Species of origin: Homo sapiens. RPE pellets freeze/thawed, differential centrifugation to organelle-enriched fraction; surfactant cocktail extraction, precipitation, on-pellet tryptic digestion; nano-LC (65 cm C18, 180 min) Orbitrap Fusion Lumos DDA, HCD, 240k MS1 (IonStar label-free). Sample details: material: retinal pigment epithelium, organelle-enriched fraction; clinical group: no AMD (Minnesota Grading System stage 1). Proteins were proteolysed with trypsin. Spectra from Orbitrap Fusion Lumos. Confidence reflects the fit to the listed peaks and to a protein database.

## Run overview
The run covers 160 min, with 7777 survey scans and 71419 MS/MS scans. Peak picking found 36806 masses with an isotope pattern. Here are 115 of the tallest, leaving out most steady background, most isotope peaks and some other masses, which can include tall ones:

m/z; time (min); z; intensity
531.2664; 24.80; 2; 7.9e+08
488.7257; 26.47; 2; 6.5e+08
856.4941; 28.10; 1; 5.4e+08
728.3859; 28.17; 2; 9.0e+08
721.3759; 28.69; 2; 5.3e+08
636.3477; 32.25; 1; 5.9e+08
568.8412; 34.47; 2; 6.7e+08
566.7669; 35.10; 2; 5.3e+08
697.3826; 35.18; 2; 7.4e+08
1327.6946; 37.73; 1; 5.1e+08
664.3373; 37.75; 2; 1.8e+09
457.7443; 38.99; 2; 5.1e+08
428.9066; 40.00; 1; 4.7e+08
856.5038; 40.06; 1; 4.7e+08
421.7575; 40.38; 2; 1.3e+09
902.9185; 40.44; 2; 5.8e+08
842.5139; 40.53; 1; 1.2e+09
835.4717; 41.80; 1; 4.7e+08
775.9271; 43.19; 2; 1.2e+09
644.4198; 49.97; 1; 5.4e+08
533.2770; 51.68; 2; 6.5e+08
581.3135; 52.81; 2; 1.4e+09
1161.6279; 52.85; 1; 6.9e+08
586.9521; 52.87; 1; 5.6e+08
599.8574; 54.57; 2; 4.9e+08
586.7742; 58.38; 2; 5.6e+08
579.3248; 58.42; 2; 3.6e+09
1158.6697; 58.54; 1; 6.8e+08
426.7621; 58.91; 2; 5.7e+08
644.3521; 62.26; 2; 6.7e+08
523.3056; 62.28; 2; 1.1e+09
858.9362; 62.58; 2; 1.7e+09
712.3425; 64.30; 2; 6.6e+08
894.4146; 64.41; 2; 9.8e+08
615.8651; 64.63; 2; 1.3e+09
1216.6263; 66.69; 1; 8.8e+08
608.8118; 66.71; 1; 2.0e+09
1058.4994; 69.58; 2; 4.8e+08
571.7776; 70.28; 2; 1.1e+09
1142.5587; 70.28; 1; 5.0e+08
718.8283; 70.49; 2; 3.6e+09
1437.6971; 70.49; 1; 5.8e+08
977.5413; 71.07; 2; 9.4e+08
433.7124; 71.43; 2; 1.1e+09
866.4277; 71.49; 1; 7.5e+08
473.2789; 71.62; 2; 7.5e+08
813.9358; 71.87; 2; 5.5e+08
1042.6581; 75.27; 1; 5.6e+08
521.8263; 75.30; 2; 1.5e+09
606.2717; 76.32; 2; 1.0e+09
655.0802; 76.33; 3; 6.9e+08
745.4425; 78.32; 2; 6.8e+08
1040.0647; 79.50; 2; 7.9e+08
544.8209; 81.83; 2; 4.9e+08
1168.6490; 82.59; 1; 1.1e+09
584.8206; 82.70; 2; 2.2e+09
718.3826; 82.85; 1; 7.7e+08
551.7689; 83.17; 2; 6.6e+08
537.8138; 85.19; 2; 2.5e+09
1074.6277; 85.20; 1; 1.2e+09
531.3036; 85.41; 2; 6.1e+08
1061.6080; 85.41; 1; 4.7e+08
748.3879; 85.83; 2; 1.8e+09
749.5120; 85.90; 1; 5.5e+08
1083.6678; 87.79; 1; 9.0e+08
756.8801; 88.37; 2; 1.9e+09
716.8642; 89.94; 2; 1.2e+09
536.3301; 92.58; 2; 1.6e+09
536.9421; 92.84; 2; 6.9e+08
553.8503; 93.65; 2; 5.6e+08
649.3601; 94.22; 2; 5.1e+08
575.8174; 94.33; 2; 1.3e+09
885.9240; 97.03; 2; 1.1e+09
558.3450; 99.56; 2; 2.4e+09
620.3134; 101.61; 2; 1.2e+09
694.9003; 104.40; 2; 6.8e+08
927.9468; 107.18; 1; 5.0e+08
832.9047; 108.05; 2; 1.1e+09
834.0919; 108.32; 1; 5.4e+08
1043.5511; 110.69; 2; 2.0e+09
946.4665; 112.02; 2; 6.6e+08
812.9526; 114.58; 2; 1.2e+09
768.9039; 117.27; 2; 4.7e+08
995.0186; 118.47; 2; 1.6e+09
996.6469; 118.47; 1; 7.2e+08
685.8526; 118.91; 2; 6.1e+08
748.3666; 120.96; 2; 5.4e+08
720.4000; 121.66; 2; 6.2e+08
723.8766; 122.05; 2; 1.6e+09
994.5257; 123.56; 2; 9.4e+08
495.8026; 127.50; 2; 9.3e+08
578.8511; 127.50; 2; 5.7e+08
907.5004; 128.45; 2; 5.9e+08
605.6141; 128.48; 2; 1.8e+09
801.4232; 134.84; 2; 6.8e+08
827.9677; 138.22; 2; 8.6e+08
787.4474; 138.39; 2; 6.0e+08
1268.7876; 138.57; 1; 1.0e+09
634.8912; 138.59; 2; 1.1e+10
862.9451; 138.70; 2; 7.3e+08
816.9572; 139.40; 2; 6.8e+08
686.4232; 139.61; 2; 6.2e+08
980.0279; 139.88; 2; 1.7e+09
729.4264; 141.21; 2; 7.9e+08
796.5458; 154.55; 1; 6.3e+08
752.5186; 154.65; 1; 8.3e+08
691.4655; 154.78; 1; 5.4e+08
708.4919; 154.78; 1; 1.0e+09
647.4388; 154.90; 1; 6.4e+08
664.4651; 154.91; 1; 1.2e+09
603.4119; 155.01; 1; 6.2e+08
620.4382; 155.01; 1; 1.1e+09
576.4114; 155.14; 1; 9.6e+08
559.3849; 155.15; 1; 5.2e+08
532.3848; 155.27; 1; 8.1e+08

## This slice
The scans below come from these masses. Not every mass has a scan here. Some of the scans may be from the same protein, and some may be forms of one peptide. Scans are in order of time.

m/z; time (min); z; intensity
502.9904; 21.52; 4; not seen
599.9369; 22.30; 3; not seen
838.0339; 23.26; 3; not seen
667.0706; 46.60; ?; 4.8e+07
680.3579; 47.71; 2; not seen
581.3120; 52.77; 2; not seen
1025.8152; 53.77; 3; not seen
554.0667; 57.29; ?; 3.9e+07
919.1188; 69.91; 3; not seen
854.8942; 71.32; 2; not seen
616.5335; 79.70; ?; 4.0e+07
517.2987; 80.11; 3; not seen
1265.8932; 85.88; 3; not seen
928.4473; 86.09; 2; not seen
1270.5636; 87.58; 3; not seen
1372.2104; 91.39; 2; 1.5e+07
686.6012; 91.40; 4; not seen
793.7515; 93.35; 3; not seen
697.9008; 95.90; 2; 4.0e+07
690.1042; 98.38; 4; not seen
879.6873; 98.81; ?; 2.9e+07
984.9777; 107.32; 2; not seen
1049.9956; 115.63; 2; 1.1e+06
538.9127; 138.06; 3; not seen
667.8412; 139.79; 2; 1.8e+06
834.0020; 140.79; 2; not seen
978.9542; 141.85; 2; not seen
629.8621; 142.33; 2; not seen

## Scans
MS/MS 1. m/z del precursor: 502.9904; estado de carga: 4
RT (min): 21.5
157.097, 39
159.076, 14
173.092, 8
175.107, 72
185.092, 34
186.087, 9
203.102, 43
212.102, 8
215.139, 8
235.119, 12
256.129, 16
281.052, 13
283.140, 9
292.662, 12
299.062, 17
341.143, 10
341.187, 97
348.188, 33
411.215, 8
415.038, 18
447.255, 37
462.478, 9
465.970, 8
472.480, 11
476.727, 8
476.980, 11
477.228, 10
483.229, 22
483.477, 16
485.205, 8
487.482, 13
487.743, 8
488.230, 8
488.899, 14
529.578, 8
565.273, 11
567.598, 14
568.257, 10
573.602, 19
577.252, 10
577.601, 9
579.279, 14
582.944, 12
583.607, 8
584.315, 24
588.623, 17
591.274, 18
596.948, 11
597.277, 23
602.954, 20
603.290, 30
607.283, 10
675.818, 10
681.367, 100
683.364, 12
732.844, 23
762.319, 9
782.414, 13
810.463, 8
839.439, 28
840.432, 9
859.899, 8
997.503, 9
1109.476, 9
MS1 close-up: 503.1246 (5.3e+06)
Marked peaks: y4 348.188 | y5 447.255 | y6 584.315 | y6 2+ 292.662 | y7 681.367 | y7 2+ 341.187 | y8 782.414 | y9 839.439 | y11 997.503 | y14 2+ 675.818 | y15 2+ 732.844 | y15 3+ 488.899 | y17 3+ 579.279 | y18 3+ 602.954 | b2 203.102 | b17 3+ 583.607 | y9-H2O 2+ 411.215 | y17-NH3 2+ 859.899 | b2-H2O 185.092 | b3-H2O 256.129 | b11-NH3 2+ 577.252 | a2 175.107 | int SA 159.076 | int TA 173.092 | int AN 186.087 | int PH 235.119 | y18 3+ isotope 603.290
Peptide candidates:
1) TTANR(cit)NHTDSAGTPHVSGGK (0.75)
2) TTAN(deam)RNHTDSAGTPHVSGGK (0.15)
3) TTANRN(deam)HTDSAGTPHVSGGK (0.10)
These differ only in where the modification sits.
From: Sickle tail protein homolog (KIAA1217, Q5T5P2)

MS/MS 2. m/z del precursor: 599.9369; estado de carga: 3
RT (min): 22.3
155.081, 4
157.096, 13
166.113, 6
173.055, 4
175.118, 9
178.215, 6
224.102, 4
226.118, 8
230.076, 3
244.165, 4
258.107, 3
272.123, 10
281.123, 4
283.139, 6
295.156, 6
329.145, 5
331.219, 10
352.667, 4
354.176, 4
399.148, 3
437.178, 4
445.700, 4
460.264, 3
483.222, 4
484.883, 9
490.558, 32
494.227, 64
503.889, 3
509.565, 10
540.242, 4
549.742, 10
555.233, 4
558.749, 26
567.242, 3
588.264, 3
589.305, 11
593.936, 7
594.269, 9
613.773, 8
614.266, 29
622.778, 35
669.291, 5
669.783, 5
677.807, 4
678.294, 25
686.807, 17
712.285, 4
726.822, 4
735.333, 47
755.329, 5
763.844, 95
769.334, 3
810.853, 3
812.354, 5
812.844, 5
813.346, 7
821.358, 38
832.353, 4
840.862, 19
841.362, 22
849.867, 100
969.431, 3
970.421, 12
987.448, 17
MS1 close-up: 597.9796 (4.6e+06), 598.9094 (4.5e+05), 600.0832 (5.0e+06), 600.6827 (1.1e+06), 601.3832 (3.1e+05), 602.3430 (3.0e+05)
Marked peaks: y1 175.118 | y2 331.219 | y2 2+ 166.113 | y3 460.264 | y4 589.305 | y4 2+ 295.156 | y5 2+ 352.667 | y7 2+ 445.700 | y8 987.448 | y8 2+ 494.227 | y9 2+ 558.749 | y10 2+ 622.778 | y11 2+ 686.807 | y12 2+ 735.333 | y13 2+ 763.844 | y13 3+ 509.565 | y14 2+ 821.358 | y15 2+ 849.867 | b2 157.096 | b3 272.123 | b4 329.145 | b15 2+ 812.354 | y8-H2O 969.431 | y8-NH3 970.421 | y9-H2O 2+ 549.742 | y10-H2O 2+ 613.773 | y10-NH3 2+ 614.266 | y11-H2O 2+ 677.807 | y11-NH3 2+ 678.294 | y12-NH3 2+ 726.822 | y13-NH3 2+ 755.329 | y14-NH3 2+ 812.844 | y15-H2O 2+ 840.862 | y15-NH3 2+ 841.362 | prec-H2O 3+ 593.936 | int GP 155.081 | int GD 173.055 | int PQ 226.118 | int GDG 230.076 | int QE 258.107 | int GPQ 283.139 | int PQQ 354.176 | int PGED 399.148 | int PQQE 483.222 | prec-H2O 3+ isotope 594.269 | y14-NH3 2+ isotope 813.346
Peptide candidates:
1) VGDGPQQEPGEDEERR (0.99)
From: Chloride intracellular channel protein 6 (CLIC6, Q96NY7)

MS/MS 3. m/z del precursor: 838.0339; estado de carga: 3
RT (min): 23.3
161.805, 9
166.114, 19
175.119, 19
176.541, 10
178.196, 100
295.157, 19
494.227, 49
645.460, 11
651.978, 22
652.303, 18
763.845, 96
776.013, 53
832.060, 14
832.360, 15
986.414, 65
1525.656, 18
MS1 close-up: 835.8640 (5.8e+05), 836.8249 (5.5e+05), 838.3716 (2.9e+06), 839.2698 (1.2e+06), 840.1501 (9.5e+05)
Relative to scan 2, this peptide measures about 714.29 Da heavier. Shared peaks include scan 2's y1, y2 2+, y4 2+, y8 2+ and y13 2+. Moved by the same mass: scan 2's b3 to 986.414 (b10 here).
Marked peaks: y1 175.119 | y2 2+ 166.114 | y4 2+ 295.157 | y8 2+ 494.227 | y13 2+ 763.845 | y21 3+ 776.013 | b10 986.414 | b15 1525.656 | prec-NH3 3+ 832.360
Peptide candidates:
1) ADAGEDRVGDGPQQEPGEDEERR (0.60)
2) something unlisted (0.40)
From: Chloride intracellular channel protein 6 (CLIC6, Q96NY7), if the peptide is right

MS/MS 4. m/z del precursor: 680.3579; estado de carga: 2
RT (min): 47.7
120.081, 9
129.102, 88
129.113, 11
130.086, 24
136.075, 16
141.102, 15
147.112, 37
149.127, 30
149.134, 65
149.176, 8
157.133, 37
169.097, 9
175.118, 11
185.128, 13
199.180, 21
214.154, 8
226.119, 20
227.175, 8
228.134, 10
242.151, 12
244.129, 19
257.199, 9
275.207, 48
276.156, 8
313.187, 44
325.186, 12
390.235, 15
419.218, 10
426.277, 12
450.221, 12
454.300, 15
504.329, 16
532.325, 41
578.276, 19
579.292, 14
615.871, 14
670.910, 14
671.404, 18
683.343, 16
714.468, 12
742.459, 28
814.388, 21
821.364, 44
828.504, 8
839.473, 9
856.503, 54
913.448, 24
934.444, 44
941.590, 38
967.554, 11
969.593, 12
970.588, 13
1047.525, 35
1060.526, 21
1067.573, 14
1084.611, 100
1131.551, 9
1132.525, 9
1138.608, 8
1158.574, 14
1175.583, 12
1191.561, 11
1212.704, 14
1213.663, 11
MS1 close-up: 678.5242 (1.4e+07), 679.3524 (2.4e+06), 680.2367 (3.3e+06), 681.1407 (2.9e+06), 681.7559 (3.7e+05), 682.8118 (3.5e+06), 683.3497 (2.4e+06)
Marked peaks: y1 147.112 | y2 276.156 | y4 450.221 | y6 578.276 | y8 821.364 | y9 934.444 | y10 1047.525 | y11 1175.583 | b2 185.128 | b3 313.187 | b4 426.277 | b8 839.473 | y1-H2O 129.102 | y1-NH3 130.086 | y11-NH3 1158.574 | y11-H2O 2+ 579.292 | a2 157.133
Peptide candidates:
1) AIQILNEGASSEK (0.99)
From: GATOR2 complex protein MIOS (MIOS, Q9NXC5)

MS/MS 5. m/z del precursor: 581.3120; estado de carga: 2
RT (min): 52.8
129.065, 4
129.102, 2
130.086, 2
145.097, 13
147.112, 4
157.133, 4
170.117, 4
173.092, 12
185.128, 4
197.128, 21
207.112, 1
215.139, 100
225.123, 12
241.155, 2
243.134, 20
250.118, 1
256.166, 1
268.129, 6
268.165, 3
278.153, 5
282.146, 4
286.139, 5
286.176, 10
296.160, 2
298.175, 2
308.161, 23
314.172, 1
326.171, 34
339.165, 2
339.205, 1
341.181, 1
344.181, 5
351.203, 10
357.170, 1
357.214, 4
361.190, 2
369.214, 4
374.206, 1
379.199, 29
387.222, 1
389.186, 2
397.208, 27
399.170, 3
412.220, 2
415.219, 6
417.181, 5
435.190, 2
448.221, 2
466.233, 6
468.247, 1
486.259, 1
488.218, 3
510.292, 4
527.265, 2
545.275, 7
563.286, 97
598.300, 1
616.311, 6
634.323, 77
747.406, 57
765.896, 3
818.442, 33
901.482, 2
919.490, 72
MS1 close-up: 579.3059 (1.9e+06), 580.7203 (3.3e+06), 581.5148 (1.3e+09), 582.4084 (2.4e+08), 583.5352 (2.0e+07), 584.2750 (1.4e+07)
Marked peaks: y1 147.112 | y2 278.153 | y3 379.199 | y4 466.233 | y5 563.286 | y5 2+ 282.146 | y6 634.323 | y7 747.406 | y7 2+ 374.206 | y8 818.442 | y9 919.490 | b2 243.134 | b3 344.181 | b4 415.219 | y1-H2O 129.102 | y1-NH3 130.086 | y3-H2O 361.190 | y4-H2O 448.221 | y5-H2O 545.275 | y6-H2O 616.311 | y9-H2O 901.482 | b2-H2O 225.123 | b3-H2O 326.171 | b4-H2O 397.208 | b5-H2O 510.292 | a2 215.139 | a4 387.222 | int TA-CO 145.097 | int AL-CO 157.133 | int TA 173.092 | int AL 185.128 | int ALA 256.166 | int PST-H2O 268.129 | int ITA-H2O 268.165 | int PST 286.139 | int ITA 286.176 | int TALA 357.214 | int LAPS 369.214 | int PSTM 417.181
Peptide candidates:
1) EITALAPSTMK (0.99)
From: Actin, cytoplasmic 2 (ACTG1, P63261) (or a close relative)

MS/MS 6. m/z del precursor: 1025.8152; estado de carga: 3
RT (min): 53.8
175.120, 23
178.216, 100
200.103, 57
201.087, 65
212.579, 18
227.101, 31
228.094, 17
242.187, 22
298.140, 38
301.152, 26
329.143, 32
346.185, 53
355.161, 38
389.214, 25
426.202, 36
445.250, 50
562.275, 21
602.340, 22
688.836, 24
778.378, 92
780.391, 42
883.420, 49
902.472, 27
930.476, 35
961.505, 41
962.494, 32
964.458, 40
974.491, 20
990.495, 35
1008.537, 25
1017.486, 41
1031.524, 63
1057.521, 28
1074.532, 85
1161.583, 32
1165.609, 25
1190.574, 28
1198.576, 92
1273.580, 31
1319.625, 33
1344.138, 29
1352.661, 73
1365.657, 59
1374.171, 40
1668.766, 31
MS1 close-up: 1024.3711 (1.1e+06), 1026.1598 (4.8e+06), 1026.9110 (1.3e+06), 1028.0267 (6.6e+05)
Marked peaks: y1 175.120 | y3 346.185 | y4 445.250 | y5 602.340 | y9 930.476 | y11 1074.532 | y27 2+ 1374.171 | b3 200.103 | b4 329.143 | b5 426.202 | b28 2+ 1365.657 | y11-NH3 1057.521 | y17-H2O 1668.766 | a4 301.152 | int AEP 298.140 | int EGPA 355.161
Peptide candidates:
1) GAAEPEAQLSNHLAEEGPAEGSGEAAR(cit)VNGR (0.40)
2) something unlisted (0.60)
From: Chloride intracellular channel protein 6 (CLIC6, Q96NY7), if the peptide is right

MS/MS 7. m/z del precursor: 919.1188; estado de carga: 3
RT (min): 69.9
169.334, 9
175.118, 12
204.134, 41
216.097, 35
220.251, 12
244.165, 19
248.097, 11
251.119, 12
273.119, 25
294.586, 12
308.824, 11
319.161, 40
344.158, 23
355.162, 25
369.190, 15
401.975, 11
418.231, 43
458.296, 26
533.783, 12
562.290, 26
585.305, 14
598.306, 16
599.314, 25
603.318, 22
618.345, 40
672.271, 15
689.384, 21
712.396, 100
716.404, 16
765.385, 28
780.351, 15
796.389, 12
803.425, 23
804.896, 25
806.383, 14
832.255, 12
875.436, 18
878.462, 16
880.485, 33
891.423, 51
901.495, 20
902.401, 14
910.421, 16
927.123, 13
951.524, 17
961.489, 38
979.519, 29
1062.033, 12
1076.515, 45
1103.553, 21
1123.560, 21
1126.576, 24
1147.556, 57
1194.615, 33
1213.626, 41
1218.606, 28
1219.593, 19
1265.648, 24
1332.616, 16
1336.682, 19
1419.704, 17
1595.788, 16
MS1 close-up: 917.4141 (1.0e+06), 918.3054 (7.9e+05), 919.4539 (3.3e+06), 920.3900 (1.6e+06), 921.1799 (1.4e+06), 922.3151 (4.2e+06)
Marked peaks: y2 204.134 | y3 319.161 | y4 418.231 | y6 618.345 | y7 689.384 | y8 803.425 | y10 961.489 | y11 1076.515 | y12 1147.556 | y13 1218.606 | b6 599.314 | b7 712.396 | b9 880.485 | b10 951.524 | b11 2+ 533.783 | b12 1123.560 | b12 2+ 562.290 | b13 1194.615 | b14 1265.648 | b15 1336.682 | b18 2+ 804.896 | y27-NH3 2+ 1219.593 | b18-NH3 2+ 796.389 | int ASN 273.119 | int AASN 344.158 | int PAAD 355.162
Peptide candidates:
1) KGDGLQLPAADGAAASNAADSANASLVN(deam)GK (0.99)
From: Plasma membrane calcium-transporting ATPase 2 (ATP2B2, Q01814)

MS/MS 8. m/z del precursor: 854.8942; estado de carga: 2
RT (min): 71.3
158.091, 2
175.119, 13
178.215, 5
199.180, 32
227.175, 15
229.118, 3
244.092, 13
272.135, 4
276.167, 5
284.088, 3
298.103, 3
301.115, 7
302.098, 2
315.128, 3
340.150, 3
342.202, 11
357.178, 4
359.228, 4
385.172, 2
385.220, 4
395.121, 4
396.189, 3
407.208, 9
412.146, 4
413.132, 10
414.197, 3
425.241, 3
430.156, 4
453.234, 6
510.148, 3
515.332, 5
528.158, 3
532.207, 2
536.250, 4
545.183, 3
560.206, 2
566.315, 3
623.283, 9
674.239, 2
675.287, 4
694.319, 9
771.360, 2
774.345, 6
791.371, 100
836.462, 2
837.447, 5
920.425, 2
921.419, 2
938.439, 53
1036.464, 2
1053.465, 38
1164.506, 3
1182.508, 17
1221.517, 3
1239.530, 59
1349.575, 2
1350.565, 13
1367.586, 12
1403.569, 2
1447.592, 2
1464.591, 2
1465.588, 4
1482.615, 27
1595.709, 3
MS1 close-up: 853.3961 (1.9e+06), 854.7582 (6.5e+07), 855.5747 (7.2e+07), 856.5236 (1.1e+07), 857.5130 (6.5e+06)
Marked peaks: y1 175.119 | y2 276.167 | y3 407.208 | y4 536.250 | y5 623.283 | y6 694.319 | y7 791.371 | y7 2+ 396.189 | y8 938.439 | y9 1053.465 | y10 1182.508 | y11 1239.530 | y12 1367.586 | y13 1482.615 | y14 1595.709 | b2 227.175 | b3 342.202 | y1-NH3 158.091 | y7-NH3 774.345 | y8-H2O 920.425 | y8-NH3 921.419 | y10-H2O 1164.506 | y11-H2O 1221.517 | y12-H2O 1349.575 | y12-NH3 1350.565 | y12-H2O 2+ 675.287 | y13-NH3 1465.588 | b4-NH3 453.234 | a2 199.180 | int LD 229.118 | int DQ 244.092 | int GED-H2O 284.088 | int DQG 301.115 | int GED 302.098 | int QGE 315.128 | int LDQ 357.178 | int PASE 385.172 | int LDQG 414.197 | int DQGE 430.156
Peptide candidates:
1) ILDQGEDFPASEMTR (0.99)
From: Endoplasmic reticulum resident protein 29 (ERP29, P30040)

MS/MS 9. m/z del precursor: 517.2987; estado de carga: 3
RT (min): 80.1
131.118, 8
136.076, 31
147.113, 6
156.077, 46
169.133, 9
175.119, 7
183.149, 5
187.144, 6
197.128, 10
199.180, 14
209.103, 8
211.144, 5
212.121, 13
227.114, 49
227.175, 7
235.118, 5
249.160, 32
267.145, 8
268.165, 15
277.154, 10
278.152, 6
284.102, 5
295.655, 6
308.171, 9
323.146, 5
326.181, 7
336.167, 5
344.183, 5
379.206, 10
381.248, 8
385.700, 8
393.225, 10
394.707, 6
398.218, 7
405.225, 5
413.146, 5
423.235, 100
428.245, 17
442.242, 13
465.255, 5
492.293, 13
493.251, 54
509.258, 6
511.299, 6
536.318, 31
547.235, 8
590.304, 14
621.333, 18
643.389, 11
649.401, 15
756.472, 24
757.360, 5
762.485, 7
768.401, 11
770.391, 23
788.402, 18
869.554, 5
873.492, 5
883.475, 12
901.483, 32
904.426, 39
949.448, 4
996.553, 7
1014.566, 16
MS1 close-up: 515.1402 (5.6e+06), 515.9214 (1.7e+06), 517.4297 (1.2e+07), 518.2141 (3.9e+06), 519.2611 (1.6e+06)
Marked peaks: y1 156.077 | y2 227.114 | y3 326.181 | y4 423.235 | y4 2+ 212.121 | y5 536.318 | y6 649.401 | y7 762.485 | b3 308.171 | b4 379.206 | b5 493.251 | b6 590.304 | b6 2+ 295.655 | b7 2+ 344.183 | b8 788.402 | b8 2+ 394.707 | b9 901.483 | b10 1014.566 | y2-H2O 209.103 | y4-H2O 405.225 | b8-H2O 770.391 | b8-H2O 2+ 385.700 | b9-H2O 883.475 | b9-H2O 2+ 442.242 | b10-H2O 996.553 | a5 465.255 | a9 873.492 | prec-H2O 3+ 511.299 | int PV-CO 169.133 | int LP-CO 183.149 | int PV 197.128 | int LL-CO 199.180 | int LP 211.144 | int LL 227.175 | int PVA 268.165 | int HAN 323.146 | int LPVA 381.248
Peptide candidates:
1) AVHANPPTLLLPVAH (0.99)
From: Mannosyl-oligosaccharide glucosidase (MOGS, Q13724)

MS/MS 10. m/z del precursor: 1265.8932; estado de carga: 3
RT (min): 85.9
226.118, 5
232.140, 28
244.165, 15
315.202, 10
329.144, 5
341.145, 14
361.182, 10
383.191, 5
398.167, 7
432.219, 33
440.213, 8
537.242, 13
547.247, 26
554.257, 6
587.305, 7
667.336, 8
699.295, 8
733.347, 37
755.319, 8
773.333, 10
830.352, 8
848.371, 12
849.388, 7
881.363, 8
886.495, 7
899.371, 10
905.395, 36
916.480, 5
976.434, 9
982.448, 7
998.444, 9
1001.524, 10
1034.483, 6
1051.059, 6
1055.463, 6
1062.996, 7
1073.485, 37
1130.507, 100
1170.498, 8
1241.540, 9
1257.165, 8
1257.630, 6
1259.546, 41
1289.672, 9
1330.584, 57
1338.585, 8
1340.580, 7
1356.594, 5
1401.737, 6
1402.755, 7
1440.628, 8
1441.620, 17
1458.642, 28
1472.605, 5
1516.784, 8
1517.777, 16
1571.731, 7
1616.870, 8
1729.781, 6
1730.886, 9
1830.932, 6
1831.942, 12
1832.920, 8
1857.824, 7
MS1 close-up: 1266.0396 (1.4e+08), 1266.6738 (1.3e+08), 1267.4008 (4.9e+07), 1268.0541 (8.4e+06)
Marked peaks: y2 232.140 | y3 361.182 | y4 432.219 | y5 547.247 | y7 733.347 | y8 848.371 | y9 905.395 | y10 976.434 | y11 1073.485 | y11 2+ 537.242 | y12 1130.507 | y13 1259.546 | y14 1330.584 | y15 1458.642 | y16 1571.731 | y19 1857.824 | y21 2+ 1034.483 | y22 2+ 1062.996 | b8 773.333 | b9 830.352 | b11 998.444 | b12 1055.463 | b13 1170.498 | b15 1356.594 | y13-H2O 1241.540 | y15-H2O 1440.628 | y15-NH3 1441.620 | b4-H2O 341.145 | b5-H2O 440.213 | b8-H2O 755.319 | b15-H2O 1338.585 | int GPA 226.118 | int QAE 329.144 | int PLGD 383.191
Peptide candidates:
1) VGDSVDAEGPAGDSVDAEGPLGDNIQAEGPAGDSVDAEGR (0.99)
From: Chloride intracellular channel protein 6 (CLIC6, Q96NY7)
Another precursor seems to contribute: ISTEVGITNVDLSTVDKDQSIAPK [z=2] - y2 244.165 | y3 315.202 | b6 587.305 | y8 886.495 | y9 1001.524 | y14 1516.784 | y17 1830.932

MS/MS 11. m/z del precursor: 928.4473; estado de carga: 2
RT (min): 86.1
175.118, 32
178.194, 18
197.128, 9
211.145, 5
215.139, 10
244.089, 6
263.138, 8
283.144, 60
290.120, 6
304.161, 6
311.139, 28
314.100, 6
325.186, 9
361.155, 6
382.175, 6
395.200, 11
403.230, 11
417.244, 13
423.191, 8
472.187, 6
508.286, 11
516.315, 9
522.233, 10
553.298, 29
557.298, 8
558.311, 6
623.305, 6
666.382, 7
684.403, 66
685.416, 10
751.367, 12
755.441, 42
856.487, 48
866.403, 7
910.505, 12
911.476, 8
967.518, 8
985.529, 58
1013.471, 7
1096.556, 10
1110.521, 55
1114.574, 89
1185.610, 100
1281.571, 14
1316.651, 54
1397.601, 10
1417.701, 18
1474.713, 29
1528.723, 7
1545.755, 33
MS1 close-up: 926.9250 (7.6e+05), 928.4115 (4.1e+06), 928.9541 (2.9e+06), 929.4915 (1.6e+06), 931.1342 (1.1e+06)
Marked peaks: y1 175.118 | y2 304.161 | y3 417.244 | y4 516.315 | y6 684.403 | y7 755.441 | y8 856.487 | y9 985.529 | y10 1114.574 | y11 1185.610 | y12 1316.651 | y13 1417.701 | y14 1474.713 | y15 1545.755 | b2 311.139 | b3 382.175 | y9-H2O 967.518 | y10-H2O 1096.556 | y15-NH3 1528.723 | b5-H2O 522.233 | a2 283.144 | int AGTM 361.155
Peptide candidates:
1) YFAGTMAEETAPAVLER (0.99)
From: Regucalcin (RGN, Q15493)

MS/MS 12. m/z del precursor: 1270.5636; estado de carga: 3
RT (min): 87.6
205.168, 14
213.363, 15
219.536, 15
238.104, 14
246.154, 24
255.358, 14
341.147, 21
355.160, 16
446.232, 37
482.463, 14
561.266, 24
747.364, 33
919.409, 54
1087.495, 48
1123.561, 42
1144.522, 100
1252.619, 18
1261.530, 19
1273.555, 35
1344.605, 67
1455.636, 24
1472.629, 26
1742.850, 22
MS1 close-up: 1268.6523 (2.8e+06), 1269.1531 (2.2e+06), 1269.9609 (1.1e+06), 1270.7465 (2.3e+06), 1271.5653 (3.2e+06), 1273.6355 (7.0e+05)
Marked peaks: y2 246.154 | y4 446.232 | y5 561.266 | y7 747.364 | y9 919.409 | y11 1087.495 | y12 1144.522 | y13 1273.555 | y14 1344.605 | y15-NH3 1455.636 | b4-H2O 341.147 | int AEGP 355.160
Peptide candidates:
1) VGDSVDAEGPAGDSVDAEGPLGDNIQAEGPAGDSVDAEGR(me) (0.30)
2) VGDSVDAEGPAGDSVDAEGPLGDNIQAEGPAGDSVDAE(me)GR (0.10)
3) something unlisted (0.60)
These differ only in where the modification sits.
From: Chloride intracellular channel protein 6 (CLIC6, Q96NY7), if the peptide is right

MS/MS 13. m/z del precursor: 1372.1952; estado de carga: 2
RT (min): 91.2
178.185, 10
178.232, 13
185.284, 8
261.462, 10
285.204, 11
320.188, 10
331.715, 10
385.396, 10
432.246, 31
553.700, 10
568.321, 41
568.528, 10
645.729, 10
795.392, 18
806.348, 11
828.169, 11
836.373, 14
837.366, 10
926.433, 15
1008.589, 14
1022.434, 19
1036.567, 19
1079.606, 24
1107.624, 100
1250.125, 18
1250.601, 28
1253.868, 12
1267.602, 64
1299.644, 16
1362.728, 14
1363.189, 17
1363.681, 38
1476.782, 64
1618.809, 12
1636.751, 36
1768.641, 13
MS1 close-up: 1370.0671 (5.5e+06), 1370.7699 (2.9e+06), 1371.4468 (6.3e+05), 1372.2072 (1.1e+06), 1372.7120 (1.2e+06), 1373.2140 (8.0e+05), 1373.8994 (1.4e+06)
Marked peaks: y4 432.246 | y7 795.392 | y8 926.433 | y11 1267.602 | y15 1636.751 | b2 285.204 | b5 568.321 | b10 1107.624 | b13 1362.728 | b14 1476.782 | y11-NH3 1250.601 | prec-H2O 2+ 1363.189 | prec-NH3 2+ 1363.681
Peptide candidates:
1) RKPADLQNLAPGTNPPFMTFDGEVK (0.90)
From: Chloride intracellular channel protein 6 (CLIC6, Q96NY7)

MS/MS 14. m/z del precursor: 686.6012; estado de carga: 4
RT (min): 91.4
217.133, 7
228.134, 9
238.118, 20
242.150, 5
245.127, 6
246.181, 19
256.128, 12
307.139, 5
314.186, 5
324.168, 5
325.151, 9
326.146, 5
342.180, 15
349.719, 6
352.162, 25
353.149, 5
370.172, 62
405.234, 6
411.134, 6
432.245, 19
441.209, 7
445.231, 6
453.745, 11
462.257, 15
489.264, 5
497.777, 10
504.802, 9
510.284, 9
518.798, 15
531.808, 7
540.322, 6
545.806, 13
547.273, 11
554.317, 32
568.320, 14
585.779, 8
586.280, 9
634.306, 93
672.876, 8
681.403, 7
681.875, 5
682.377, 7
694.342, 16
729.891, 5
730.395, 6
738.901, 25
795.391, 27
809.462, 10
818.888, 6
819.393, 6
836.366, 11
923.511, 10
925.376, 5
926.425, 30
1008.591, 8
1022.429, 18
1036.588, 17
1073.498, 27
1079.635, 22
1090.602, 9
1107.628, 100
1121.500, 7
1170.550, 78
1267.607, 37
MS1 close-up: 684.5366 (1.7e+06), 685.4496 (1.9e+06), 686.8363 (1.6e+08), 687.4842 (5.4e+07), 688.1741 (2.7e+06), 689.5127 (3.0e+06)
The same neutral mass as scan 13, at another charge and at about the same time. Recurring here: that scan's b5, b10, y4, y7, y8 and y11.
Marked peaks: y2 246.181 | y4 432.245 | y5 547.273 | y6 694.342 | y7 795.391 | y8 926.425 | y9 1073.498 | y10 1170.550 | y10 2+ 585.779 | y11 1267.607 | y11 2+ 634.306 | y15 2+ 818.888 | b5 568.320 | b6 681.403 | b7 809.462 | b7 2+ 405.234 | b8 923.511 | b8 2+ 462.257 | b9 1036.588 | b9 2+ 518.798 | b10 1107.628 | b10 2+ 554.317 | b13 2+ 681.875 | b14 2+ 738.901 | b8-NH3 2+ 453.745 | b9-NH3 2+ 510.284 | b10-NH3 1090.602 | b10-NH3 2+ 545.806 | b13-H2O 2+ 672.876 | b14-H2O 2+ 729.891 | a5 540.322 | a9 1008.591 | a10 1079.635 | int PF-CO 217.133 | int NL 228.134 | int PGT-H2O 238.118 | int LQ 242.150 | int PF 245.127 | int PGT 256.128 | int PPF 342.180 | int PGTN 370.172 | y10 2+ isotope 586.280 | b13 2+ isotope 682.377 | b14-H2O 2+ isotope 730.395 | y15 2+ isotope 819.393
Peptide candidates:
1) RKPADLQNLAPGTNPPFMTFDGEVK (0.99)
From: Chloride intracellular channel protein 6 (CLIC6, Q96NY7)

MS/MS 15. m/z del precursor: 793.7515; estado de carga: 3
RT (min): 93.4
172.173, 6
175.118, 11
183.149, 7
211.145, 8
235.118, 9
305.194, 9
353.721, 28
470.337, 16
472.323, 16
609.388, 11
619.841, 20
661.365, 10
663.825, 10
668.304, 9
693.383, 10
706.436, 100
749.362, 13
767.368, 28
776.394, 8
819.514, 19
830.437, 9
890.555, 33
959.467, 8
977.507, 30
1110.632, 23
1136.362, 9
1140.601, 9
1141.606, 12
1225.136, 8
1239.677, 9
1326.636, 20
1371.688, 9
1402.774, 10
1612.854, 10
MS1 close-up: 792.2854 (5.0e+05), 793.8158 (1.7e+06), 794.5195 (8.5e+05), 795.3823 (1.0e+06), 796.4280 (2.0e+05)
Marked peaks: y1 175.118 | y4 472.323 | y5 609.388 | y5 2+ 305.194 | y6 706.436 | y6 2+ 353.721 | y7 819.514 | y8 890.555 | y10 1110.632 | y11 1239.677 | y12 1402.774 | y14 1612.854 | b7 668.304 | b8 767.368 | b10 977.507 | b13 1326.636 | b13 2+ 663.825 | b8-H2O 749.362 | int PI-CO 183.149 | int PI 211.145 | int PH 235.118
Peptide candidates:
1) GDGVTHTVPIYEGYALPHAILR (0.99)
From: Actin, cytoplasmic 2 (ACTG1, P63261) (or a close relative)

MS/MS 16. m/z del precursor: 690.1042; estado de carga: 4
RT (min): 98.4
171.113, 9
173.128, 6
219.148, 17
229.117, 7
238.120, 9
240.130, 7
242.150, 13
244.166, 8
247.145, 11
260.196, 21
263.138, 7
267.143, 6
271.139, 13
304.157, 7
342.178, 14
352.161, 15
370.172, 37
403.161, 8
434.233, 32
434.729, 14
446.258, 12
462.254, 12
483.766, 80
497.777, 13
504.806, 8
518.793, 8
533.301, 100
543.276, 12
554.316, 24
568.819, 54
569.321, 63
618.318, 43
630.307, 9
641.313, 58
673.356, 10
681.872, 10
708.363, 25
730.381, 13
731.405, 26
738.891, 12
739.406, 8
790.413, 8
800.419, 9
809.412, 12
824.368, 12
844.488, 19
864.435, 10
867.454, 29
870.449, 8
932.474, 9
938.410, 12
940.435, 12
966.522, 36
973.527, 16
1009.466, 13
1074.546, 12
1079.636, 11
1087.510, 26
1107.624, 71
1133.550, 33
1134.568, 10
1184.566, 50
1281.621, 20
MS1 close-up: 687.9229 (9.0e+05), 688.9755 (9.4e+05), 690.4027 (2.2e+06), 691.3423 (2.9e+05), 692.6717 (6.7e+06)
Marked peaks: y4 446.258 | y6 708.363 | y7 809.412 | y8 940.435 | y9 1087.510 | y10 1184.566 | y11 1281.621 | y11 2+ 641.313 | b8 2+ 462.254 | b9 2+ 518.793 | b10 1107.624 | b10 2+ 554.316 | b13 2+ 681.872 | b14 2+ 738.891 | y5-H2O 543.276 | b13-NH3 2+ 673.356 | b14-NH3 2+ 730.381 | a10 1079.636 | int PPF 342.178 | int PGTN 370.172
Peptide candidates:
1) RKPADLQNLAPGTNPPFMTFDGE(me)VK (0.15)
2) RKPADLQNLAPGTNPPFMTFDGEVK(me) (0.10)
3) something unlisted (0.75)
These differ only in where the modification sits.
From: Chloride intracellular channel protein 6 (CLIC6, Q96NY7), if the peptide is right

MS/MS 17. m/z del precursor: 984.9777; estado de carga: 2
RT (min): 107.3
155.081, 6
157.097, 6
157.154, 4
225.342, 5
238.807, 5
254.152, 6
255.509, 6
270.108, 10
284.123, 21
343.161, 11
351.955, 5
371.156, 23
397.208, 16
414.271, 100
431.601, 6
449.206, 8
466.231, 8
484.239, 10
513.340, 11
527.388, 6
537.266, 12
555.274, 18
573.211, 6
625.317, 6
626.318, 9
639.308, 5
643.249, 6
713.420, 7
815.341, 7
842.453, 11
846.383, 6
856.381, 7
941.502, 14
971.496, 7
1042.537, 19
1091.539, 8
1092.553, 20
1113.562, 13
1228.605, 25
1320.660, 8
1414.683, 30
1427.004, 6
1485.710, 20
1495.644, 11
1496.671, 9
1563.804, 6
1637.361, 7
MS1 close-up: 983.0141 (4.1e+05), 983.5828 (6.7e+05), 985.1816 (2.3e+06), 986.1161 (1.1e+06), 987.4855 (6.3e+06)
Marked peaks: none
Peptide candidates: none found

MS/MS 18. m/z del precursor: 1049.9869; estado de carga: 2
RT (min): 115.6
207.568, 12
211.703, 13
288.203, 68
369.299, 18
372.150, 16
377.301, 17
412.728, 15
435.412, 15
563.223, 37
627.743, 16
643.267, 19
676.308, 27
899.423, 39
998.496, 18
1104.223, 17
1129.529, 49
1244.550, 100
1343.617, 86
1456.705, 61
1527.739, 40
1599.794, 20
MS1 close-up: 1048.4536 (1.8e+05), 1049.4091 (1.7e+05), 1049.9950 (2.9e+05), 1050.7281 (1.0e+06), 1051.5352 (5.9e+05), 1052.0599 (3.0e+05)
Marked peaks: none
Peptide candidates: unidentified

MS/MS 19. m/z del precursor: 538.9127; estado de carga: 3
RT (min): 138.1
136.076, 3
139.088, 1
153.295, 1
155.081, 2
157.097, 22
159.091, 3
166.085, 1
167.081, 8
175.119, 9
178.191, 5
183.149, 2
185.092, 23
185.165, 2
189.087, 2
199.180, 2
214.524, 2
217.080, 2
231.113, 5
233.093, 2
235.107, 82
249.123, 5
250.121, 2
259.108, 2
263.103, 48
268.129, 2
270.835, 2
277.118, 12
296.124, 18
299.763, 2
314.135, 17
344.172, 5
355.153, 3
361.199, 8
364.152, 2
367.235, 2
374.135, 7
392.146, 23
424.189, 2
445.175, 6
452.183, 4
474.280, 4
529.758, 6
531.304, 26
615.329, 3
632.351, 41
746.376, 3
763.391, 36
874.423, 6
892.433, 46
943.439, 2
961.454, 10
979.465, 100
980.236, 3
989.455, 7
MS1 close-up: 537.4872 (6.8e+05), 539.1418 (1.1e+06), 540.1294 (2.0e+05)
Marked peaks: y1 175.119 | y2 361.199 | y3 474.280 | y4 531.304 | y5 632.351 | y6 763.391 | y7 892.433 | y8 979.465 | b2 263.103 | b3 392.146 | y2-NH3 344.172 | y5-NH3 615.329 | y7-H2O 874.423 | y8-H2O 961.454 | y9-H2O 2+ 529.758 | b3-H2O 374.135 | a2 235.107 | a3 364.152 | int PS-CO 157.097 | int PS-H2O 167.081 | int PS 185.092 | int SE-CO 189.087 | int SE 217.080 | int FE-CO 249.123 | int FE-H2O 259.108 | int FE 277.118 | int PSE-H2O 296.124 | int PSE 314.135 | int FEF 424.189 | int PSEM 445.175 | immonium W 159.091
Peptide candidates:
1) DFEFPSEMTGIWR (0.99)
From: Chloride intracellular channel protein 6 (CLIC6, Q96NY7)

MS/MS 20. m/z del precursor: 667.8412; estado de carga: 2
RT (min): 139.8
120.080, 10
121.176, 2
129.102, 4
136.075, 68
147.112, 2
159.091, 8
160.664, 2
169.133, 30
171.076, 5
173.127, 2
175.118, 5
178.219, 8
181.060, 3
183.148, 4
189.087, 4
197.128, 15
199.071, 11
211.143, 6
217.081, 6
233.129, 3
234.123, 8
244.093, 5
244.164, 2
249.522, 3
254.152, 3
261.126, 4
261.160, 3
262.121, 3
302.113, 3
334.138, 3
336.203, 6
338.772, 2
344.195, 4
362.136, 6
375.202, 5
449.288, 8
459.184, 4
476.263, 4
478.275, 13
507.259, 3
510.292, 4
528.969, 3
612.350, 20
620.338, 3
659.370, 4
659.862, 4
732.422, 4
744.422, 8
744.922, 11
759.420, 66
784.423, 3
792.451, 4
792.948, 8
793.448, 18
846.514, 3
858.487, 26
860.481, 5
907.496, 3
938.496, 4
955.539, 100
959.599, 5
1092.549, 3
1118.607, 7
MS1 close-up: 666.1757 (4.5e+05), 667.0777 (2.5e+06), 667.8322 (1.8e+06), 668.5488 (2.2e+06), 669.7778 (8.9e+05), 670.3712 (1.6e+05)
Marked peaks: y2 336.203 | y3 449.288 | y4 612.350 | y5 759.420 | y6 858.487 | y7 955.539 | y7 2+ 478.275 | y8 1118.607 | b2 217.081 | b2-H2O 199.071 | b3-H2O 362.136 | b4-H2O 459.184 | a2 189.087 | int PV-CO 169.133 | int PV 197.128 | int YP-CO 233.129 | int YP 261.126 | int LF 261.160 | int PVF 344.195 | int YPVF 507.259 | immonium F 120.080 | immonium Y 136.075
Peptide candidates:
1) ESYPVFYLFR(me) (0.55)
2) something unlisted (0.45)
From: Endoplasmic reticulum resident protein 29 (ERP29, P30040), if the peptide is right

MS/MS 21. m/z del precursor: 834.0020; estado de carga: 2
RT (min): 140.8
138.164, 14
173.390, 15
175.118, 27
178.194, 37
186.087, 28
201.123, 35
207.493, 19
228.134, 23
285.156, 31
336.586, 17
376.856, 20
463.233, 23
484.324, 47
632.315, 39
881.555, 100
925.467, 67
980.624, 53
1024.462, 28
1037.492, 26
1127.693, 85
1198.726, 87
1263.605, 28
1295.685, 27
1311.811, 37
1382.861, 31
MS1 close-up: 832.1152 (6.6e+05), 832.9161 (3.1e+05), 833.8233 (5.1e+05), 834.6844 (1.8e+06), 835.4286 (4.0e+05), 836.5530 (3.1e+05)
Marked peaks: y1 175.118 | y4 484.324 | y8 881.555 | y9 980.624 | y10 1127.693 | y11 1198.726 | y12 1311.811 | y13 1382.861 | b2 186.087 | b3 285.156 | int QV 228.134
Peptide candidates:
1) QGVALAFVGLQVPVLR (0.99)
From: Sodium-independent sulfate anion transporter (SLC26A11, Q86WA9)

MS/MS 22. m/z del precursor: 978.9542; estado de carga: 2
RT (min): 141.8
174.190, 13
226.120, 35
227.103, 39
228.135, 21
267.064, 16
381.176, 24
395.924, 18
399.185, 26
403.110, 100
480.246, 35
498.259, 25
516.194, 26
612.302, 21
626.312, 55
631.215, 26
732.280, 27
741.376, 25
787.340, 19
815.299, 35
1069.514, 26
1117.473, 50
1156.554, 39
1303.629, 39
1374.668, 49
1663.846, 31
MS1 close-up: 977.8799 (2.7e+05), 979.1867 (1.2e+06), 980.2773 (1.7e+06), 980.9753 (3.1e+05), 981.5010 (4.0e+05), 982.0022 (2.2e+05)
Marked peaks: y7 741.376 | b3 403.110 | b4 516.194 | b5 631.215 | b6 732.280 | b10 1117.473 | y2-H2O 226.120 | y2-NH3 227.103 | y6-H2O 626.312 | b7-H2O 815.299 | int NL 228.135 | int PAET 399.185 | int PAETV 498.259
Peptide candidates:
1) C(cam)MQ(-nh3)LDTTGNLVPAETVQP (0.40)
2) something unlisted (0.60)
From: GATOR2 complex protein MIOS (MIOS, Q9NXC5), if the peptide is right

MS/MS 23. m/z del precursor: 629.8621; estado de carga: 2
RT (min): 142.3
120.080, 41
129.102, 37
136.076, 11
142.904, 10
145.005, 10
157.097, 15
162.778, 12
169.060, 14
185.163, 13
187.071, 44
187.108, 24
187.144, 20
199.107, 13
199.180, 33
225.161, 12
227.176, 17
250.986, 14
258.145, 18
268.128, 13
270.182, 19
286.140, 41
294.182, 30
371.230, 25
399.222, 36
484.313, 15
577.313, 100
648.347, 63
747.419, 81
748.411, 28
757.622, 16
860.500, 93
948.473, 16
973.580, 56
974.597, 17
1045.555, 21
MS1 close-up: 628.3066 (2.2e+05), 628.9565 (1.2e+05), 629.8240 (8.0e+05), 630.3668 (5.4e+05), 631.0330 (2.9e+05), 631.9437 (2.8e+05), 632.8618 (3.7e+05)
Marked peaks: y2 294.182 | y4 577.313 | y5 648.347 | y6 747.419 | y7 860.500 | y8 973.580 | b2 187.071 | b3 286.140 | b4 399.222 | y1-H2O 129.102 | b2-H2O 169.060 | b3-H2O 268.128 | a3 258.145 | a4 371.230 | int GV 157.097 | int LL-CO 199.180 | int LL 227.176 | int GVL 270.182 | immonium F 120.080
Peptide candidates:
1) Q(deam)GVLLVAPWFK (0.98)
From: Solute carrier family 23 member 2 (SLC23A2, Q9UGH3)

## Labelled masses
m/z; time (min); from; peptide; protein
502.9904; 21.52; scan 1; TTANR(cit)NHTDSAGTPHVSGGK (site uncertain); KIAA1217
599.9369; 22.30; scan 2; VGDGPQQEPGEDEERR; CLIC6
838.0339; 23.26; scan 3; ADAGEDRVGDGPQQEPGEDEERR (uncertain); CLIC6, if the peptide is right
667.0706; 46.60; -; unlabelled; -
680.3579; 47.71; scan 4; AIQILNEGASSEK; MIOS
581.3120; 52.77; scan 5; EITALAPSTMK; ACTG1 (or a close relative)
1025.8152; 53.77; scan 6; GAAEPEAQLSNHLAEEGPAEGSGEAAR(cit)VNGR (only a guess); CLIC6, if the peptide is right
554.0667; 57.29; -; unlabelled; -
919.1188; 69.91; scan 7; KGDGLQLPAADGAAASNAADSANASLVN(deam)GK; ATP2B2
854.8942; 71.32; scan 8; ILDQGEDFPASEMTR; ERP29
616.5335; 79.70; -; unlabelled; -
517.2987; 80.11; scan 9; AVHANPPTLLLPVAH; MOGS
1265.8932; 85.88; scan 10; VGDSVDAEGPAGDSVDAEGPLGDNIQAEGPAGDSVDAEGR; CLIC6
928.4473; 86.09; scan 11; YFAGTMAEETAPAVLER; RGN
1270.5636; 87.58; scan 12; VGDSVDAEGPAGDSVDAEGPLGDNIQAEGPAGDSVDAEGR(me) (only a guess); CLIC6, if the peptide is right
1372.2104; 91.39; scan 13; RKPADLQNLAPGTNPPFMTFDGEVK; CLIC6
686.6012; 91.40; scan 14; RKPADLQNLAPGTNPPFMTFDGEVK; CLIC6
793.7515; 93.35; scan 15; GDGVTHTVPIYEGYALPHAILR; ACTG1 (or a close relative)
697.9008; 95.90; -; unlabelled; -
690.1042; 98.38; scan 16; RKPADLQNLAPGTNPPFMTFDGE(me)VK (only a guess); CLIC6, if the peptide is right
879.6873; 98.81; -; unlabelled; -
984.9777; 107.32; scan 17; unlabelled; -
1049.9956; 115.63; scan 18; unlabelled; -
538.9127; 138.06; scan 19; DFEFPSEMTGIWR; CLIC6
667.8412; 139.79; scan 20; ESYPVFYLFR(me) (uncertain); ERP29, if the peptide is right
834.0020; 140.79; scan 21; QGVALAFVGLQVPVLR; SLC26A11
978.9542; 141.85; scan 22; C(cam)MQ(-nh3)LDTTGNLVPAETVQP (only a guess); MIOS, if the peptide is right
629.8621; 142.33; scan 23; Q(deam)GVLLVAPWFK; SLC23A2

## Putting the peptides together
- Scans 2, 10, 13, 14 and 19: 4 peptides of Chloride intracellular channel protein 6 (CLIC6, Q96NY7). These scans cover residues 186-225, 359-374, 513-537 and 659-671 of its 704 residues. Scans 3, 6, 12 and 16 may belong here too.
- Scans 5 and 15: 2 peptides of Actin, cytoplasmic 2 (ACTG1, P63261). These scans cover residues 156-177 and 316-326 of its 375 residues. Each could also come from a close relative.